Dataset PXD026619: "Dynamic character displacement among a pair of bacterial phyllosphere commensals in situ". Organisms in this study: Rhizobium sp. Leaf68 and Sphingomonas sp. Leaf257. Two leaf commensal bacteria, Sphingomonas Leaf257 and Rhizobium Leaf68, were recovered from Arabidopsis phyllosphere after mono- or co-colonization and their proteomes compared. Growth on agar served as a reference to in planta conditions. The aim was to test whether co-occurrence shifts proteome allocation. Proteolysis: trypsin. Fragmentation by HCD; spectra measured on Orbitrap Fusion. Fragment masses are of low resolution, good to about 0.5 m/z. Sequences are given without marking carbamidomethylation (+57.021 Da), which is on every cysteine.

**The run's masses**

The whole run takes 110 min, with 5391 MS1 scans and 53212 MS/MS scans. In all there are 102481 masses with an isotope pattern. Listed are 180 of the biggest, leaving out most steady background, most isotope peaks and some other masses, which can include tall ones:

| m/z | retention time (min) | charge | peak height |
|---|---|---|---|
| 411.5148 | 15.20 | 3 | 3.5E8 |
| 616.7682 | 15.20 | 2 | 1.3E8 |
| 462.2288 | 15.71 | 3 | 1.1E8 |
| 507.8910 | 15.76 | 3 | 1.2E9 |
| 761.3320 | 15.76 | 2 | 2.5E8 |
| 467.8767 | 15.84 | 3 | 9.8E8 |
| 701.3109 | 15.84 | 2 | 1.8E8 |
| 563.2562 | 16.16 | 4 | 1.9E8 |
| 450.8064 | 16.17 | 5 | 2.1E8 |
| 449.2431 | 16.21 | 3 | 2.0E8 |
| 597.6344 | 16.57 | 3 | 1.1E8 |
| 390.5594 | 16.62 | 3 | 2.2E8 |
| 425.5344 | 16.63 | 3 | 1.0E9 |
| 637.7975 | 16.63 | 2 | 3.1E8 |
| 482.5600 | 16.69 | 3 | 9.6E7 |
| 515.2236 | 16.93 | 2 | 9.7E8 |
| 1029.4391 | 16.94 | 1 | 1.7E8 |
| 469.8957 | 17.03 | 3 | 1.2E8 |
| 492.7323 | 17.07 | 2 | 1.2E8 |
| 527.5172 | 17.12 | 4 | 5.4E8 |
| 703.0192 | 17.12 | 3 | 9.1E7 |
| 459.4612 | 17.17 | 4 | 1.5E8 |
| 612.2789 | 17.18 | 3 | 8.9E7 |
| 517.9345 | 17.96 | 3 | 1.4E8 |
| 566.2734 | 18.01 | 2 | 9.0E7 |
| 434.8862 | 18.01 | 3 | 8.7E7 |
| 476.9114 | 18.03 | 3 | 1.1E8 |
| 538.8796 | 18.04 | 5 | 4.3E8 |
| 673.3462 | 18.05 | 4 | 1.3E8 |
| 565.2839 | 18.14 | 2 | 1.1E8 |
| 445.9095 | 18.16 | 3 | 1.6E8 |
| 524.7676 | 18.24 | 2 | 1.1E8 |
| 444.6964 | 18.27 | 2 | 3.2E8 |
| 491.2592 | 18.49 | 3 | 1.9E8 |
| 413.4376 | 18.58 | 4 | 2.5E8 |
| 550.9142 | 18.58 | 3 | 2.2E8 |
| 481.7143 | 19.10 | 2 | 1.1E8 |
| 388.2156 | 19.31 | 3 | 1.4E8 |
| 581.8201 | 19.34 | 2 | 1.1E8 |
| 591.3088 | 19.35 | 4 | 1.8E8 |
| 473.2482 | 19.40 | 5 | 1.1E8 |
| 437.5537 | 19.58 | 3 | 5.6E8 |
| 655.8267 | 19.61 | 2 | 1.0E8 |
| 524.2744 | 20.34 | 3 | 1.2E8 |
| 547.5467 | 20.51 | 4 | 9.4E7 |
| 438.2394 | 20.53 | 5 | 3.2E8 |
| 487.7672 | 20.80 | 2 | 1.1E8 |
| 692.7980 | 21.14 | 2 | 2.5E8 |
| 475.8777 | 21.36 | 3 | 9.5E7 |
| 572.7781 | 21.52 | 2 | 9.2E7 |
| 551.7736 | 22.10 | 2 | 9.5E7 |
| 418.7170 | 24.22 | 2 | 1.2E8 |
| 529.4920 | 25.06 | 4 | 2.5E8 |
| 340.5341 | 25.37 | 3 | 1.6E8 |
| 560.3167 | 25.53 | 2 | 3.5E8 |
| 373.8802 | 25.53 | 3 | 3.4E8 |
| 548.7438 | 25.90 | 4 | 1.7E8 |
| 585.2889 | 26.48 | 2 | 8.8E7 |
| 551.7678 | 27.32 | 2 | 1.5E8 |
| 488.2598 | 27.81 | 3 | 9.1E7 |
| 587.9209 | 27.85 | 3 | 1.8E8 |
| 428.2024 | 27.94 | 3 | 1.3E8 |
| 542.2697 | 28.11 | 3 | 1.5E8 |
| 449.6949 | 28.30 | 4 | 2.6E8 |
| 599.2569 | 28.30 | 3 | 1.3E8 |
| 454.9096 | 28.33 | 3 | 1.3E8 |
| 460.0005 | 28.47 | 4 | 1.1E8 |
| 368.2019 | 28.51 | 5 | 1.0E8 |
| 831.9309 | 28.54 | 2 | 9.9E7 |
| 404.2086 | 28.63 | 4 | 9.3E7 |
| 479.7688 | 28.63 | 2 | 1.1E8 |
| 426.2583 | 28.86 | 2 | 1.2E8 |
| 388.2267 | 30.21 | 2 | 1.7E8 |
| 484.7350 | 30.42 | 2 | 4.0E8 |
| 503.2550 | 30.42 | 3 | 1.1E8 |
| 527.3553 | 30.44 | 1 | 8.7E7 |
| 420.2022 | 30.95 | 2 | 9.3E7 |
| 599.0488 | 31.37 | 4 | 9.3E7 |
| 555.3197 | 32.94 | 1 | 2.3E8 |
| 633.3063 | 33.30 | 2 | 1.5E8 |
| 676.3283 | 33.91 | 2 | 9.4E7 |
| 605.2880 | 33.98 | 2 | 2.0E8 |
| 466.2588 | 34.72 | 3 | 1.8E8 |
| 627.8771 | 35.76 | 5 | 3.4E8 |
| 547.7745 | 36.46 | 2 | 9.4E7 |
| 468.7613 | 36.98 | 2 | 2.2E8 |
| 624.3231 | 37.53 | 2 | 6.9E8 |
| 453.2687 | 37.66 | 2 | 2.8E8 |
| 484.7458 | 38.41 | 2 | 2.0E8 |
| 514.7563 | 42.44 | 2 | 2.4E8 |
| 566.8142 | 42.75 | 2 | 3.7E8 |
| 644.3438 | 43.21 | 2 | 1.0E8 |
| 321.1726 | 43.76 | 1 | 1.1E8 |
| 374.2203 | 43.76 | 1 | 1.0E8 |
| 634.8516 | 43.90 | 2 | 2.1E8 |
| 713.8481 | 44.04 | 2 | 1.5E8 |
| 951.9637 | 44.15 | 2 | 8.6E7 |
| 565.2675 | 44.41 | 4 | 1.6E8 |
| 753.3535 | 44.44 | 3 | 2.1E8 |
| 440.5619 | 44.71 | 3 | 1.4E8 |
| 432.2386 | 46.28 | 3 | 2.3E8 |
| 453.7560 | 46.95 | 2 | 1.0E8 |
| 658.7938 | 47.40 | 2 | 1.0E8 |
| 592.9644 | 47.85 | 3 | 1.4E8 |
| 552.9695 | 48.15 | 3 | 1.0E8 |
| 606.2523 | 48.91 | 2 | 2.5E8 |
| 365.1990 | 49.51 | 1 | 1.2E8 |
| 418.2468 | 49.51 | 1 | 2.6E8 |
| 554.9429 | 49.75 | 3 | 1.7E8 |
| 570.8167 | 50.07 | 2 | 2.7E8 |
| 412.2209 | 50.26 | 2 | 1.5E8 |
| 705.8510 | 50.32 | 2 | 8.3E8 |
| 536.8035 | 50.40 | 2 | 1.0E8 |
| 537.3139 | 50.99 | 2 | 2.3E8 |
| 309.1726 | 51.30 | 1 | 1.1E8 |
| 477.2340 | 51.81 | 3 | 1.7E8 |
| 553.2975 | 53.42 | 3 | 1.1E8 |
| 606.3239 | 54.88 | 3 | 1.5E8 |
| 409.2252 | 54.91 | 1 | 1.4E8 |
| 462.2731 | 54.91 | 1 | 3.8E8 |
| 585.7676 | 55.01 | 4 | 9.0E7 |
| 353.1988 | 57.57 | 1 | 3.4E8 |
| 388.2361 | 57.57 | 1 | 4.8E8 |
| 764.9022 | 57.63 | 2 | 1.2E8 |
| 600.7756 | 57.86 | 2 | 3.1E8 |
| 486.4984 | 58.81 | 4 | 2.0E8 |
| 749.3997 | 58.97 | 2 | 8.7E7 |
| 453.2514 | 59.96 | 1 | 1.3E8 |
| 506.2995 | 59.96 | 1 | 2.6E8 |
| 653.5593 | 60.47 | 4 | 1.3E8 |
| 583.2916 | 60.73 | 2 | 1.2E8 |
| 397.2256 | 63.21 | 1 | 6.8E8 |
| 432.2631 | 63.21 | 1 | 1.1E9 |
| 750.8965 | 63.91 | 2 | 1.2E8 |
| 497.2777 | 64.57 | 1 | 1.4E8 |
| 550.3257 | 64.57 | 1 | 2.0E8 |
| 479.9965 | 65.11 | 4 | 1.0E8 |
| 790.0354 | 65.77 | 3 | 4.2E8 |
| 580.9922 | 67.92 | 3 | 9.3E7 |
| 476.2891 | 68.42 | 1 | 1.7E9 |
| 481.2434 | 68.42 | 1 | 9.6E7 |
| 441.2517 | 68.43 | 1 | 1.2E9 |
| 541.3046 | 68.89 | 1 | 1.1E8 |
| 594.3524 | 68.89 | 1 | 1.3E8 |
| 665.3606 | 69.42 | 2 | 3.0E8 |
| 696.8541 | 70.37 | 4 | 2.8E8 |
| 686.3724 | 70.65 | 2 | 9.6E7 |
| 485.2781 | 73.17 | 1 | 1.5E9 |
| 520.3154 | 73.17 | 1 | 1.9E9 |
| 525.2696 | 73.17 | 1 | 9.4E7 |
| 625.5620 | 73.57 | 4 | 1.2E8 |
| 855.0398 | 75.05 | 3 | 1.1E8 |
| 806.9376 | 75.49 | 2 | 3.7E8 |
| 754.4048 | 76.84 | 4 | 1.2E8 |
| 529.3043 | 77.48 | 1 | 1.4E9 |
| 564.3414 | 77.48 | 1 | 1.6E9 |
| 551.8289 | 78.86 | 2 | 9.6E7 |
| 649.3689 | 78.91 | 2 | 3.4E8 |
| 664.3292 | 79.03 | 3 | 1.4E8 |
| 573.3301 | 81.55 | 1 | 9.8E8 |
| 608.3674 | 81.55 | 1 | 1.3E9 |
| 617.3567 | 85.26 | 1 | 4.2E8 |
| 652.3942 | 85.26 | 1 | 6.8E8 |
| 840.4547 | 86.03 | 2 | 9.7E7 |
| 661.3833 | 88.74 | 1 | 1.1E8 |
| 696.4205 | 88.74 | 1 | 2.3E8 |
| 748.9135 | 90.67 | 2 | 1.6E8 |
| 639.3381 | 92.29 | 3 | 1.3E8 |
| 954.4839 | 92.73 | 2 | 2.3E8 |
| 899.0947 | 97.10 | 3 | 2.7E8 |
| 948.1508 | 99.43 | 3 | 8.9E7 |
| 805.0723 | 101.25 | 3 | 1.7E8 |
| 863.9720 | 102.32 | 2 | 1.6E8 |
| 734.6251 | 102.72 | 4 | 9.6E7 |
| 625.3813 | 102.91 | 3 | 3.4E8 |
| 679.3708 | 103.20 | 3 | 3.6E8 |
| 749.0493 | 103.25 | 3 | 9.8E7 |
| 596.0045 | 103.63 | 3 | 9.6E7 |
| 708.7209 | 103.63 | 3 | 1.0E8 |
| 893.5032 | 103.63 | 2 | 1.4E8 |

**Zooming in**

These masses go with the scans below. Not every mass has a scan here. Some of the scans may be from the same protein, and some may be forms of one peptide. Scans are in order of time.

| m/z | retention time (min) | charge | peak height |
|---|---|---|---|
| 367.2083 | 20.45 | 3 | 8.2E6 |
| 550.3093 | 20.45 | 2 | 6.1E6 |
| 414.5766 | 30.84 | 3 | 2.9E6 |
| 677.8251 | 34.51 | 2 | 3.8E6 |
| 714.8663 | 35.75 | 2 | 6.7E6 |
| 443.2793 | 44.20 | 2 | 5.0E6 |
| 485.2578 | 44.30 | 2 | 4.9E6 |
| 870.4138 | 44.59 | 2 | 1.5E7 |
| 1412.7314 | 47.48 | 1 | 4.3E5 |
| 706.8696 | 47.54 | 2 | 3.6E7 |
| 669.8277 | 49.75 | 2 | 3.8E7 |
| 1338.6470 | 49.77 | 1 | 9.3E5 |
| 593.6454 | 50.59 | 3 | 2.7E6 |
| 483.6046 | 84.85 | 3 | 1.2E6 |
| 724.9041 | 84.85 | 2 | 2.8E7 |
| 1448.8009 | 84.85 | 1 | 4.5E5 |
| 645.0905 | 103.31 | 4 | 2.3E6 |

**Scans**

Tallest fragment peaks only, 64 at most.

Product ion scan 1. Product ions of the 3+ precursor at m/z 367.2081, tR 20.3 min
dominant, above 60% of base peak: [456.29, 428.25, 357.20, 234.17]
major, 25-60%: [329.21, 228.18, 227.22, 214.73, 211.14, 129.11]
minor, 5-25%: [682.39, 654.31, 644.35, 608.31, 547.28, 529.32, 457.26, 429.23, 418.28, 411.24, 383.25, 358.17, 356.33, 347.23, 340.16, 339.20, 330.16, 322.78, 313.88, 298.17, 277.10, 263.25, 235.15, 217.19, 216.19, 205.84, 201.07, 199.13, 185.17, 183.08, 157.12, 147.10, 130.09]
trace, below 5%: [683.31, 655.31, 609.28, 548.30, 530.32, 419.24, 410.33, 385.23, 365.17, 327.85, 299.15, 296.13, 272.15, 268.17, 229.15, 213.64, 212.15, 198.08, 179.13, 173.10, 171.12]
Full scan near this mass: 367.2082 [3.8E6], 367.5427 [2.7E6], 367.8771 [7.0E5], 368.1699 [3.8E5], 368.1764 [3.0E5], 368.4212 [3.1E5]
ID: AREVPEAISK (0.99)
Protein: Small ribosomal subunit protein uS5 (rpsE, A0ABU5LV92, Sphingomonas sanguinis)
Marked peaks: b4 (456.29), b3 (357.20), y2 (234.17), a3 (329.21), y1-H2O (129.11), b2 (228.18), b2-NH3 (211.14), y1 (147.10), y4 (418.28), b4 13C (457.26), y2-H2O (216.19), y3 (347.23), y6^2 (322.78), y5-H2O (529.32), b3 13C (358.17), y5 (547.28), b6 (682.39), y6-H2O^2 (313.88), b3-NH3 (340.16), y6 (644.35), b3-H2O (339.20), b6 13C (683.31), y4 13C (419.24), b3^2 (179.13), y5 13C (548.30)

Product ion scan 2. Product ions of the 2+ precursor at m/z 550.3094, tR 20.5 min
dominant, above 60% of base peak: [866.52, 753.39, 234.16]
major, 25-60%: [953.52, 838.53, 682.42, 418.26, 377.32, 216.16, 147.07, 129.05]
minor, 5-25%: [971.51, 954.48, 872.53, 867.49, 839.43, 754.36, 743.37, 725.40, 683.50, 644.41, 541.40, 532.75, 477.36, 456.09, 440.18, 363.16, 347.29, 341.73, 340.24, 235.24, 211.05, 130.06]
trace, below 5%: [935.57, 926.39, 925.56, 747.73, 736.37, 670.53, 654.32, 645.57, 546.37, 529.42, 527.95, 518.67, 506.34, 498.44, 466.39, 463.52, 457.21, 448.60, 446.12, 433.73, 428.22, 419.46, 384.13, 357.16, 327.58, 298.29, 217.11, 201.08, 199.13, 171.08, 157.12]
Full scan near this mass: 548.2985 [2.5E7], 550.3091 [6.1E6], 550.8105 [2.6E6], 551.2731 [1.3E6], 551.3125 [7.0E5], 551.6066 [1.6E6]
Same neutral mass as scan 1, in a different charge state and at about the same time. The peaks in common include scan 1's b3, b6, y1, y2, y3, y4 and y6.
ID: AREVPEAISK (0.99)
Protein: Small ribosomal subunit protein uS5 (rpsE, A0ABU5LV92, Sphingomonas sanguinis)
Marked peaks: b7 (753.39), y2 (234.16), b8 (866.52), b6 (682.42), a8 (838.53), b7^2 (377.32), y1-H2O (129.05), b9 (953.52), y1 (147.07), y2-H2O (216.16), y4 (418.26), precursor-H2O^2 (541.40), b7 13C (754.36), b8 13C (867.49), y6 (644.41), y3 (347.29), b9^2 (477.36), b6 13C (683.50), b6^2 (341.73), b2-NH3 (211.05), y8 (872.53), y7 (743.37), b9 13C (954.48), b3-NH3 (340.24), a9 (925.56), b9-H2O (935.57), b7-NH3 (736.37), a6 (654.32), b3 (357.16), y4 13C (419.46), y6 13C (645.57)

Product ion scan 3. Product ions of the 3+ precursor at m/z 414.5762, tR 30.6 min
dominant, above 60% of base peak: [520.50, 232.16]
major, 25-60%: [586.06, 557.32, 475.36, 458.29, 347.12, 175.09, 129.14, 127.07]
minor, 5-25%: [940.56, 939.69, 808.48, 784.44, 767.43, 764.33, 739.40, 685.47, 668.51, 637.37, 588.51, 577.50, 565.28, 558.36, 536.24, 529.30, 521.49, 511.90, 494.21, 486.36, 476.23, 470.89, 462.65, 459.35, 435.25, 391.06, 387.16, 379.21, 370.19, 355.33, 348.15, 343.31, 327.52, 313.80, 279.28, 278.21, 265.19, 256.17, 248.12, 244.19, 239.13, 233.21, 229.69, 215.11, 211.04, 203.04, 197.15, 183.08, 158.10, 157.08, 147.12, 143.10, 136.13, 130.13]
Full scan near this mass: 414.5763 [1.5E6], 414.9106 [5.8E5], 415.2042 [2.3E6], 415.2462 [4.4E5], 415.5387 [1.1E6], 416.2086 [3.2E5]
ID: AMVRVPLKDGR (0.99)
Protein: Small ribosomal subunit protein uS5 (rpsE, A0ABU5LV92, Sphingomonas sanguinis)
Marked peaks: y2 (232.16), y9^2 (520.50), y10^2 (586.06), b5 (557.32), y3 (347.12), y4 (475.36), b4 (458.29), y1 (175.09), b4^2 (229.69), y6 (685.47), b6-NH3 (637.37), b2 (203.04), b7 (767.43), b5 13C (558.36), y8^2 (470.89), y7 (784.44), b4 13C (459.35), y1-NH3 (158.10), y6^2 (343.31), y2-NH3 (215.11), y4 13C (476.23), y1-H2O (157.08)

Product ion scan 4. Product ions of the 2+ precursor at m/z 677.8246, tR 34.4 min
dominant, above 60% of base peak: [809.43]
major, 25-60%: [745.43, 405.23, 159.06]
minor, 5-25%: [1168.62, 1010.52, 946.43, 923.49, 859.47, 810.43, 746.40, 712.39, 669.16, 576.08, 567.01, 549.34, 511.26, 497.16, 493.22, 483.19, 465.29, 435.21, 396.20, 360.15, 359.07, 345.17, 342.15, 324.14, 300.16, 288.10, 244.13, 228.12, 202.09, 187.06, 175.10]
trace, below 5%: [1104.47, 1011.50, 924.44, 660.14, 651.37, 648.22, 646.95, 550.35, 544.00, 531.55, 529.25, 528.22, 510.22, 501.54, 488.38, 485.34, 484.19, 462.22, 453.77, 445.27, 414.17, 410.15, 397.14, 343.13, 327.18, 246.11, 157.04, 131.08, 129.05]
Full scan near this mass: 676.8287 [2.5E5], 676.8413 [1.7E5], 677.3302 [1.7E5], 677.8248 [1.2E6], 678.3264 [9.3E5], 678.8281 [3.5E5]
ID: SVGTSNPYNM(+15.99)IR (0.99)
Protein: Small ribosomal subunit protein uS5 (rpsE, A0ABU5LV92, Sphingomonas sanguinis)
Marked peaks: y6 (809.43), a2 (159.06), y6^2 (405.23), y6 13C (810.43), b2 (187.06), y7 (923.49), y8 (1010.52), y5 (712.39), y4 (549.34), b3 (244.13), y1 (175.10), y3 (435.21), y2 (288.10), b4 (345.17), y10 (1168.62), b4-H2O (327.18), y8 13C (1011.50), b6-H2O (528.22), y1-H2O (157.04), y4 13C (550.35), y7^2 (462.22), b5-H2O (414.17), y7 13C (924.44)

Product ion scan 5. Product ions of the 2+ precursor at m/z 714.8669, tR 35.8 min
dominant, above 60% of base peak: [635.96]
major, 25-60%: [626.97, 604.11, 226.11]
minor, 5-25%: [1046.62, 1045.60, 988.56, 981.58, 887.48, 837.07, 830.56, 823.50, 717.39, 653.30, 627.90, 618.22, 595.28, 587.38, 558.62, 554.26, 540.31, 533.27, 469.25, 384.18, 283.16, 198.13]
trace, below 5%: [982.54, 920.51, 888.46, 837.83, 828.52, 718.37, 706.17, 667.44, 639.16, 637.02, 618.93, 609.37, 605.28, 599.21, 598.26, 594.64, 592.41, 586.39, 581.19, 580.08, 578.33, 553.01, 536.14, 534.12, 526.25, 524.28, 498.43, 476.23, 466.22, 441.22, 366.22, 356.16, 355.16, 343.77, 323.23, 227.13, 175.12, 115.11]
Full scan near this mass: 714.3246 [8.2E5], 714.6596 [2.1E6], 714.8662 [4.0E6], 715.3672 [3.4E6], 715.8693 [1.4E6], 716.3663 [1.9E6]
ID: SAPQGTGIIAGGPM(+15.99)R (0.99)
Protein: Small ribosomal subunit protein uS5 (rpsE, A0ABU5LV92, Sphingomonas sanguinis)
Marked peaks: y13^2 (635.96), y6 (604.11), y13-H2O^2 (626.97), y7 (717.39), y11 (1045.60), y5 (533.27), y9 (887.48), b4 (384.18), y8 (830.56), y11 13C (1046.62), y10 (988.56), b4-H2O (366.22), y6-H2O (586.39), y4 (476.23), y7 13C (718.37), y6 13C (605.28), b7-H2O (581.19), b5 (441.22), y1 (175.12), y5 13C (534.12), y9 13C (888.46), b6-H2O (524.28)

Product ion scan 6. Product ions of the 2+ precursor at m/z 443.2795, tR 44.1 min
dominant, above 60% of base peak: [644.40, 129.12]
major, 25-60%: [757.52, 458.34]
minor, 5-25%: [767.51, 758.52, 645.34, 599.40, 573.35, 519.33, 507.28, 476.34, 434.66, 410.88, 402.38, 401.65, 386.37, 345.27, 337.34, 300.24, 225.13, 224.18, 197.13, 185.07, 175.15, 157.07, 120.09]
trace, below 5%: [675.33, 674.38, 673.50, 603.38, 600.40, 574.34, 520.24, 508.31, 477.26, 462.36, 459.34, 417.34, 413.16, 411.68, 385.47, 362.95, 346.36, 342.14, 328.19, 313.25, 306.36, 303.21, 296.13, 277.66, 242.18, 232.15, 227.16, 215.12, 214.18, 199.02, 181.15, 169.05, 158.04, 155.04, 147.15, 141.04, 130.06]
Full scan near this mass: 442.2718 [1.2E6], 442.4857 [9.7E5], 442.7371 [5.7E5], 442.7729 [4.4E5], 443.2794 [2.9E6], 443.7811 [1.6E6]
ID: KIADLLGR (0.99)
Protein: Small ribosomal subunit protein uS5 (rpsE, A0ABU5LV92, Sphingomonas sanguinis)
Marked peaks: y6 (644.40), y7 (757.52), y4 (458.34), y5 (573.35), y6 13C (645.34), y1 (175.15), y1-H2O (157.07), y3 (345.27), b2-NH3 (225.13), b2-H2O (224.18), y7 13C (758.52), b2 (242.18), y2-NH3 (215.12), y2 (232.15), y3-NH3 (328.19), y4 13C (459.34), b3 (313.25), y5 13C (574.34), b3-NH3 (296.13)

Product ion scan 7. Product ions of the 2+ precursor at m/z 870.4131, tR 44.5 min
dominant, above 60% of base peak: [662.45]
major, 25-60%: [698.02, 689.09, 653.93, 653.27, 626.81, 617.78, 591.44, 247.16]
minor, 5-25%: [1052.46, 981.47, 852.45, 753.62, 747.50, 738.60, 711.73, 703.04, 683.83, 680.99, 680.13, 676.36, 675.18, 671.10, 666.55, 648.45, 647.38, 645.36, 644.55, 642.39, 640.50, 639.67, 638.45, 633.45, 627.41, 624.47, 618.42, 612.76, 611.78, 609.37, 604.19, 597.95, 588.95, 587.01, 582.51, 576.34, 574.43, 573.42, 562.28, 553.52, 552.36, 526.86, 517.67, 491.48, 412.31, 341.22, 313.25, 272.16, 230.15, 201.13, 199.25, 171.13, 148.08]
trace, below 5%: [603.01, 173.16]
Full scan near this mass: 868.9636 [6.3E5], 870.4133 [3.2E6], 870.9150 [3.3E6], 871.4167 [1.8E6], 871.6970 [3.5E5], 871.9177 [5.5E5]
ID: GHGATQQTAEAEAAAVVE (0.99)
Protein: Small ribosomal subunit protein uS5 (rpsE, A0ABU5LV92, Sphingomonas sanguinis)
Marked peaks: b14^2 or b7-H2O (662.45), b13^2 (626.81), b15^2 (698.02), b12^2 (591.44), y2 (247.16), b7 (680.13), b11^2 (526.86), y1 (148.08), b16^2 (747.50), b10 (981.47), b9 (852.45), y2-NH3 (230.15), b7 13C (680.99), b11 (1052.46), b6 (552.36)

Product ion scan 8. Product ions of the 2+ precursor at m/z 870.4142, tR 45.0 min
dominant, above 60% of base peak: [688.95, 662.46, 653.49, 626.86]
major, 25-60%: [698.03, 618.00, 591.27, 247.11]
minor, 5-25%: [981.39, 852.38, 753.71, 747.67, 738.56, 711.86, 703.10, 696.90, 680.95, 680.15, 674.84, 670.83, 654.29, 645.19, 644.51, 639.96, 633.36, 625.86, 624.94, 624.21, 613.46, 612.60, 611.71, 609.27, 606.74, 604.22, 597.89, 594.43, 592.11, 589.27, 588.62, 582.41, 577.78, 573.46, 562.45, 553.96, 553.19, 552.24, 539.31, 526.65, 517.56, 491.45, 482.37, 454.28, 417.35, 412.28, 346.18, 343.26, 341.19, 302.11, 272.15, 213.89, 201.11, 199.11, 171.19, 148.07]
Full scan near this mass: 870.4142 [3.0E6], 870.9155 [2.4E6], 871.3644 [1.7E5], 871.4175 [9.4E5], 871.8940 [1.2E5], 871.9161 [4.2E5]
Same precursor as scan 7 and at about the same time. Shared peaks include scan 7's b7, b9, b10, b12^2, b13^2, b15^2, y1 and y2.
ID: GHGATQQTAEAEAAAVVE (0.99)
Protein: Small ribosomal subunit protein uS5 (rpsE, A0ABU5LV92, Sphingomonas sanguinis)
Marked peaks: b14^2 or b7-H2O (662.46), b13^2 (626.86), b15^2 (698.03), y2 (247.11), b12^2 (591.27), b7 (680.15), b9 (852.38), y1 (148.07), b10 (981.39), b6 (552.24), y4 (417.35), y3 (346.18)

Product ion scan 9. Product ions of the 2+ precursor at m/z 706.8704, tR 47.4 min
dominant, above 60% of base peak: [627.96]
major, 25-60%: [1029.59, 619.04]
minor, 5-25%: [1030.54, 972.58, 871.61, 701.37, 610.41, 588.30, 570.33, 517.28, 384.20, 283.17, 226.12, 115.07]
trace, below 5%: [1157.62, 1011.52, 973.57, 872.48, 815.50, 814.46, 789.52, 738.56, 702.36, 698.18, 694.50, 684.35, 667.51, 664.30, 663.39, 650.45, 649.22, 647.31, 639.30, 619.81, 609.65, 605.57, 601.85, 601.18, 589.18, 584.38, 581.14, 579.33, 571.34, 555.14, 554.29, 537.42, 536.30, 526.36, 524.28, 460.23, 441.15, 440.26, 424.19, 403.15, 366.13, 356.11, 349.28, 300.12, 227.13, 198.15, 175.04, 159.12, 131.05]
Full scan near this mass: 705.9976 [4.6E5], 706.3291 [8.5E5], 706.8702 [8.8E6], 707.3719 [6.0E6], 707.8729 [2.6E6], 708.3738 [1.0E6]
Against scan 5, the neutral mass is about 15.99 Da lighter. Shared peaks include that scan's b4 and y1. Moved by the same mass: that scan's y4 to 460.23, y5 to 517.28, y6 to 588.30, y7 to 701.37, y8 to 814.46.
ID: SAPQGTGIIAGGPMR (0.99)
Protein: Small ribosomal subunit protein uS5 (rpsE, A0ABU5LV92, Sphingomonas sanguinis)
Marked peaks: y13^2 (627.96), y13-H2O^2 (619.04), y11 (1029.59), y7 (701.37), y6 (588.30), y9 (871.61), y5 (517.28), y11 13C (1030.54), y10 (972.58), b4 (384.20), y9 13C (872.48), y8 (814.46), y7 13C (702.36), y4 (460.23), y6 13C (589.18), b4-H2O (366.13), y1 (175.04), a2 (131.05), y12 (1157.62), y12^2 (579.33), y10 13C (973.57), y8 13C (815.50)

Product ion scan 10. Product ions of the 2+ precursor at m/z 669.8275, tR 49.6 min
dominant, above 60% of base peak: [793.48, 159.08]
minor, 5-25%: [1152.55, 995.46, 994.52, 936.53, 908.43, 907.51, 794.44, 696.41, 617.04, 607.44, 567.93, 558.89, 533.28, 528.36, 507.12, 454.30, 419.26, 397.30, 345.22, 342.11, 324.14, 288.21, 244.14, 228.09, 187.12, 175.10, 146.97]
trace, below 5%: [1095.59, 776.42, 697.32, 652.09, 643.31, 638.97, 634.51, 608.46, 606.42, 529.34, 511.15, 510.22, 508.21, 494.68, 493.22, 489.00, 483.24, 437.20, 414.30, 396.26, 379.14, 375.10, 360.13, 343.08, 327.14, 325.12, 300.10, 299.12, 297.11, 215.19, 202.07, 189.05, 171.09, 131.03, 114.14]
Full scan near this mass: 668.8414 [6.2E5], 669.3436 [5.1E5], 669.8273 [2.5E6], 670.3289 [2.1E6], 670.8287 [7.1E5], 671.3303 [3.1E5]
Compared with scan 4, the neutral mass is about 15.99 Da lighter. Recurring here: that scan's b2, b3, b4, y1 and y2. Shifted by that mass, divided by the ion's charge: that scan's y3 to 419.26, y4 to 533.28, y5 to 696.41, y6 to 793.48, y6^2 to 397.30.
ID: SVGTSNPYNMIR (0.99)
Protein: Small ribosomal subunit protein uS5 (rpsE, A0ABU5LV92, Sphingomonas sanguinis)
Marked peaks: y6 (793.48), a2 (159.08), y7 (907.51), y6^2 (397.30), y8 (994.52), b2 (187.12), y6 13C (794.44), y1 (175.10), y10-H2O^2 (567.93), y5 (696.41), y10 (1152.55), y4 (533.28), b3 (244.14), y2 (288.21), y3 (419.26), y7 13C (908.43), b4 (345.22), y7^2 (454.30), y8 13C (995.46), b4-H2O (327.14), b5-H2O (414.30), y6-NH3 (776.42), b7 (643.31), y9 (1095.59), y5 13C (697.32)

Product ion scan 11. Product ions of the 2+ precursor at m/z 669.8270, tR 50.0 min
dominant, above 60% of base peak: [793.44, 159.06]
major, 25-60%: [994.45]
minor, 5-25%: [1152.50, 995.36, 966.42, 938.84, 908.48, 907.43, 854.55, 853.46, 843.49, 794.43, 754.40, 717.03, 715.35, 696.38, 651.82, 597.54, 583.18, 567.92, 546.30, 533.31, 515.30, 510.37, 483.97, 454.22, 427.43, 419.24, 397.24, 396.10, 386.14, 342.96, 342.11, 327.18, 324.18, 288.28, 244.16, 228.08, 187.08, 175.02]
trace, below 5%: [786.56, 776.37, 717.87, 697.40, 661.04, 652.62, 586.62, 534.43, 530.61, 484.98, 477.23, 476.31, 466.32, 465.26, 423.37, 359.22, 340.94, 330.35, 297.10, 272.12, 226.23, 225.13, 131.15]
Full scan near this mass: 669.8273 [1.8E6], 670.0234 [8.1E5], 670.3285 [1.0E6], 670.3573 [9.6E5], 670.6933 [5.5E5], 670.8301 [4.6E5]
The same precursor as scan 10 and at about the same time. The peaks in common include that scan's y4, y5, y6, y6^2, y7, y7^2, y8 and y10.
ID: SVGTSNPYNMIR (0.99)
Protein: Small ribosomal subunit protein uS5 (rpsE, A0ABU5LV92, Sphingomonas sanguinis)
Marked peaks: y6 (793.44), a2 (159.06), y8 (994.45), b2 (187.08), y7 (907.43), y6^2 (397.24), y6 13C (794.43), y1 (175.02), y10 (1152.50), y4 (533.31), y5 (696.38), y7 13C (908.48), y2 (288.28), y3 (419.24), b3 (244.16), y7^2 (454.22), y4-H2O (515.30), y8 13C (995.36), b4-H2O (327.18), b6 (546.30), b3-H2O (226.23), y6-NH3 (776.37), y4 13C (534.43), y5 13C (697.40)

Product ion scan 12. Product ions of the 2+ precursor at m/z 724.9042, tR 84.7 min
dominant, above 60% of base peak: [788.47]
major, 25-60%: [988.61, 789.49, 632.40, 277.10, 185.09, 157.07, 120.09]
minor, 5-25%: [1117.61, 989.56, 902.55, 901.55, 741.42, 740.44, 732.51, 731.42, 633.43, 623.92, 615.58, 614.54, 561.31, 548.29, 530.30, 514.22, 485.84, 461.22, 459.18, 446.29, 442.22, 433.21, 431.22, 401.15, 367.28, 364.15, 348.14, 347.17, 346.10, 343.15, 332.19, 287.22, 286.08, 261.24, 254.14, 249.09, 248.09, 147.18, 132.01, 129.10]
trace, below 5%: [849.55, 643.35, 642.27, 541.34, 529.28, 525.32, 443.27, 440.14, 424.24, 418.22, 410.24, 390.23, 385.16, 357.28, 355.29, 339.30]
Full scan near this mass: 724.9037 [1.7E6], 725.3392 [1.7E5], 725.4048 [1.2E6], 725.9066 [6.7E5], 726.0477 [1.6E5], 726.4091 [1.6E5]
ID: AIFESLGVADVVTK (0.99)
Protein: Small ribosomal subunit protein uS5 (rpsE, A0ABU5LV92, Sphingomonas sanguinis)
Marked peaks: y8 (788.47), a2 (157.07), y6 (632.40), y10 (988.61), imm. F (120.09), b2 (185.09), y8 13C (789.49), y2 (248.09), y9 (901.55), y7 (731.42), y4 (446.29), b3 (332.19), y5 (561.31), y3 (347.17), y10 13C (989.56), b5-H2O (530.30), y10-H2O^2 (485.84), y6 13C (633.43), y1 (147.18), y9-H2O^2 (442.22), y1-H2O (129.10), b5 (548.29), b4 (461.22), y9 13C (902.55), y7 13C (732.51), a4 (433.21), y11 (1117.61), b6-H2O (643.35)

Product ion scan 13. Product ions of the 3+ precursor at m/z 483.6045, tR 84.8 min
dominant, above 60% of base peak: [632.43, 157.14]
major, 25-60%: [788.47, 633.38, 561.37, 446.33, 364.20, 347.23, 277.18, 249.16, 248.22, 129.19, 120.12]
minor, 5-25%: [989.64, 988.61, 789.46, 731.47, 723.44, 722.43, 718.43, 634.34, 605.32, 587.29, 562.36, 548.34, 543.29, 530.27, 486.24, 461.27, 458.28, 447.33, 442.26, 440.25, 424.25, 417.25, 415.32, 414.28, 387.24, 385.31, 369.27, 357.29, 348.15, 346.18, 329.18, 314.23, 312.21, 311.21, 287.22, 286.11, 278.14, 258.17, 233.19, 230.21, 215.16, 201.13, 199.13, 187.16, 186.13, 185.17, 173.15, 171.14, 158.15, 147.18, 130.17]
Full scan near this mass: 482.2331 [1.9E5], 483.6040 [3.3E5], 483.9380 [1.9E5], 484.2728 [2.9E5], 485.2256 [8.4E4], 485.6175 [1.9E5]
Same neutral mass as scan 12, in a different charge state and at about the same time. The peaks in common include that scan's y2, y3, y4, y5, y6, y7, y8 and y10.
ID: AIFESLGVADVVTK (0.99)
Protein: Small ribosomal subunit protein uS5 (rpsE, A0ABU5LV92, Sphingomonas sanguinis)
Marked peaks: y6 (632.43), a2 (157.14), imm. F (120.12), y2 (248.22), y5 (561.37), y6 13C (633.38), y1-H2O (129.19), y8 (788.47), y4 (446.33), y3 (347.23), b2 (185.17), y8 13C (789.46), y1 (147.18), y5 13C (562.36), y7 (731.47), y9-H2O^2 (442.26), y4 13C (447.33), y2-H2O (230.21), y10 (988.61), y3-H2O (329.18), y7-H2O^2 (357.29), b5-H2O (530.27), y10 13C (989.64), b5 (548.34), b7 (718.43), b3-H2O (314.23), b4 (461.27)

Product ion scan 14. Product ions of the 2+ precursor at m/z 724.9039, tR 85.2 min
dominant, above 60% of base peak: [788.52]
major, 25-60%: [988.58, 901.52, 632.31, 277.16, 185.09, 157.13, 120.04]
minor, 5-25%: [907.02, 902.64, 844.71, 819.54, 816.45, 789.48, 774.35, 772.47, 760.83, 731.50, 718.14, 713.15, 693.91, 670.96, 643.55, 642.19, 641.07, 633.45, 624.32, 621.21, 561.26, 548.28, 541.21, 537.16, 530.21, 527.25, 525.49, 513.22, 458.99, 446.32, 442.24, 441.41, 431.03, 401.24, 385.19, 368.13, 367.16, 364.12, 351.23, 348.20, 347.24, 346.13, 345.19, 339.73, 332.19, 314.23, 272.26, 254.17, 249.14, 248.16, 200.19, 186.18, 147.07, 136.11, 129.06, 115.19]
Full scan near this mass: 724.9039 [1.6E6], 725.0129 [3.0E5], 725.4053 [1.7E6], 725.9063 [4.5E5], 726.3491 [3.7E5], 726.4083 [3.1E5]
Same precursor as scan 12 and at about the same time. Recurring here: scan 12's y3, y4, y5, y6, y7, y8, y9 and y10.
ID: AIFESLGVADVVTK (0.99)
Protein: Small ribosomal subunit protein uS5 (rpsE, A0ABU5LV92, Sphingomonas sanguinis)
Marked peaks: y8 (788.52), y10 (988.58), a2 (157.13), y6 (632.31), imm. F (120.04), b2 (185.09), y9 (901.52), y8 13C (789.48), y3 (347.24), y4 (446.32), y7 (731.50), y2 (248.16), b3 (332.19), y5 (561.26), y1 (147.07), b5 (548.28), y6 13C (633.45), b5-H2O (530.21), y9 13C (902.64), y1-H2O (129.06), b3-H2O (314.23)

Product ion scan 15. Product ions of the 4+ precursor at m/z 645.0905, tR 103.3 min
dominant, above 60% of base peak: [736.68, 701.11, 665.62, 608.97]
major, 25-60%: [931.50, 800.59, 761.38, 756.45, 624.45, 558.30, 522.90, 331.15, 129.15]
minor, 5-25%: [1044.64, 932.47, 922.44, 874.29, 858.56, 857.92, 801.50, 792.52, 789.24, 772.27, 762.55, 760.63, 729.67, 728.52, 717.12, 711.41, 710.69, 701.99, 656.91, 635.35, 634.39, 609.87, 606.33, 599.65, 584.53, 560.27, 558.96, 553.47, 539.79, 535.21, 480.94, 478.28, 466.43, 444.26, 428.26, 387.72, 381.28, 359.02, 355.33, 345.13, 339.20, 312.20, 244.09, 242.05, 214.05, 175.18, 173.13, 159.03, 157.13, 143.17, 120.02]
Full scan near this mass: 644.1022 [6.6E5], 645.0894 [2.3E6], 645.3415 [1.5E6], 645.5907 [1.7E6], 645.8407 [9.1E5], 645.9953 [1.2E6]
ID: CGIFGVTGADGAAALTALGLHALQHR (0.99)
Protein: Amidophosphoribosyltransferase (purF, A0ABU5LLD9, Sphingomonas sanguinis)
Marked peaks: y11^2 (608.97), y14^2 (736.68), y13^2 (701.11), y12^2 (665.62), y6 (761.38), y9^2 (522.90), b3 (331.15), y10^2 (558.30), y8 (931.50), y5 (624.45), y16^2 (800.59), b6 (634.39), b8 (792.52), y8^2 (466.43), y5-H2O or a6 (606.33), y4 (553.47), y15^2 (772.27), y17^2 (857.92), imm. F (120.02), b5 (535.21), y1 (175.18), y9 (1044.64), y6 13C (762.55), y6^2 (381.28), y2 (312.20), y8 13C (932.47), b4 (478.28)

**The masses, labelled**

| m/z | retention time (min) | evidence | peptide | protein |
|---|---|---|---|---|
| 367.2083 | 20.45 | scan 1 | AREVPEAISK | rpsE |
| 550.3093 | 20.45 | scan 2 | AREVPEAISK | rpsE |
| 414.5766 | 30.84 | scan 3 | AMVRVPLKDGR | rpsE |
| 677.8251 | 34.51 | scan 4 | SVGTSNPYNM(+15.99)IR | rpsE |
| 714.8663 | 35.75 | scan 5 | SAPQGTGIIAGGPM(+15.99)R | rpsE |
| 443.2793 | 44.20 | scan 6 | KIADLLGR | rpsE |
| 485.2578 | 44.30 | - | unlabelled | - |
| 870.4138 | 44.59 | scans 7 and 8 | GHGATQQTAEAEAAAVVE | rpsE |
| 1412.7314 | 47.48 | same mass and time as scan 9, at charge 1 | SAPQGTGIIAGGPMR | rpsE |
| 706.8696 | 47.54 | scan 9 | SAPQGTGIIAGGPMR | rpsE |
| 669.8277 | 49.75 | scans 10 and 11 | SVGTSNPYNMIR | rpsE |
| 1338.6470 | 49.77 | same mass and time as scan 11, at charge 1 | SVGTSNPYNMIR | rpsE |
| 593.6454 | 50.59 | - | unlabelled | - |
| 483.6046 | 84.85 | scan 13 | AIFESLGVADVVTK | rpsE |
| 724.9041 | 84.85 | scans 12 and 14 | AIFESLGVADVVTK | rpsE |
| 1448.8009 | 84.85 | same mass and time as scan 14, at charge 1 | AIFESLGVADVVTK | rpsE |
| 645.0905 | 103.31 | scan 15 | CGIFGVTGADGAAALTALGLHALQHR | purF |

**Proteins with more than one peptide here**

- Scans 1, 2, 3, 4, 5, 6, 7, 8, 9, 10, 11, 12, 13 and 14: 7 peptides of Small ribosomal subunit protein uS5 (rpsE, A0ABU5LV92, Sphingomonas sanguinis). These scans cover residues 106-115, 123-133, 152-192 and 214-239 of its 239 residues.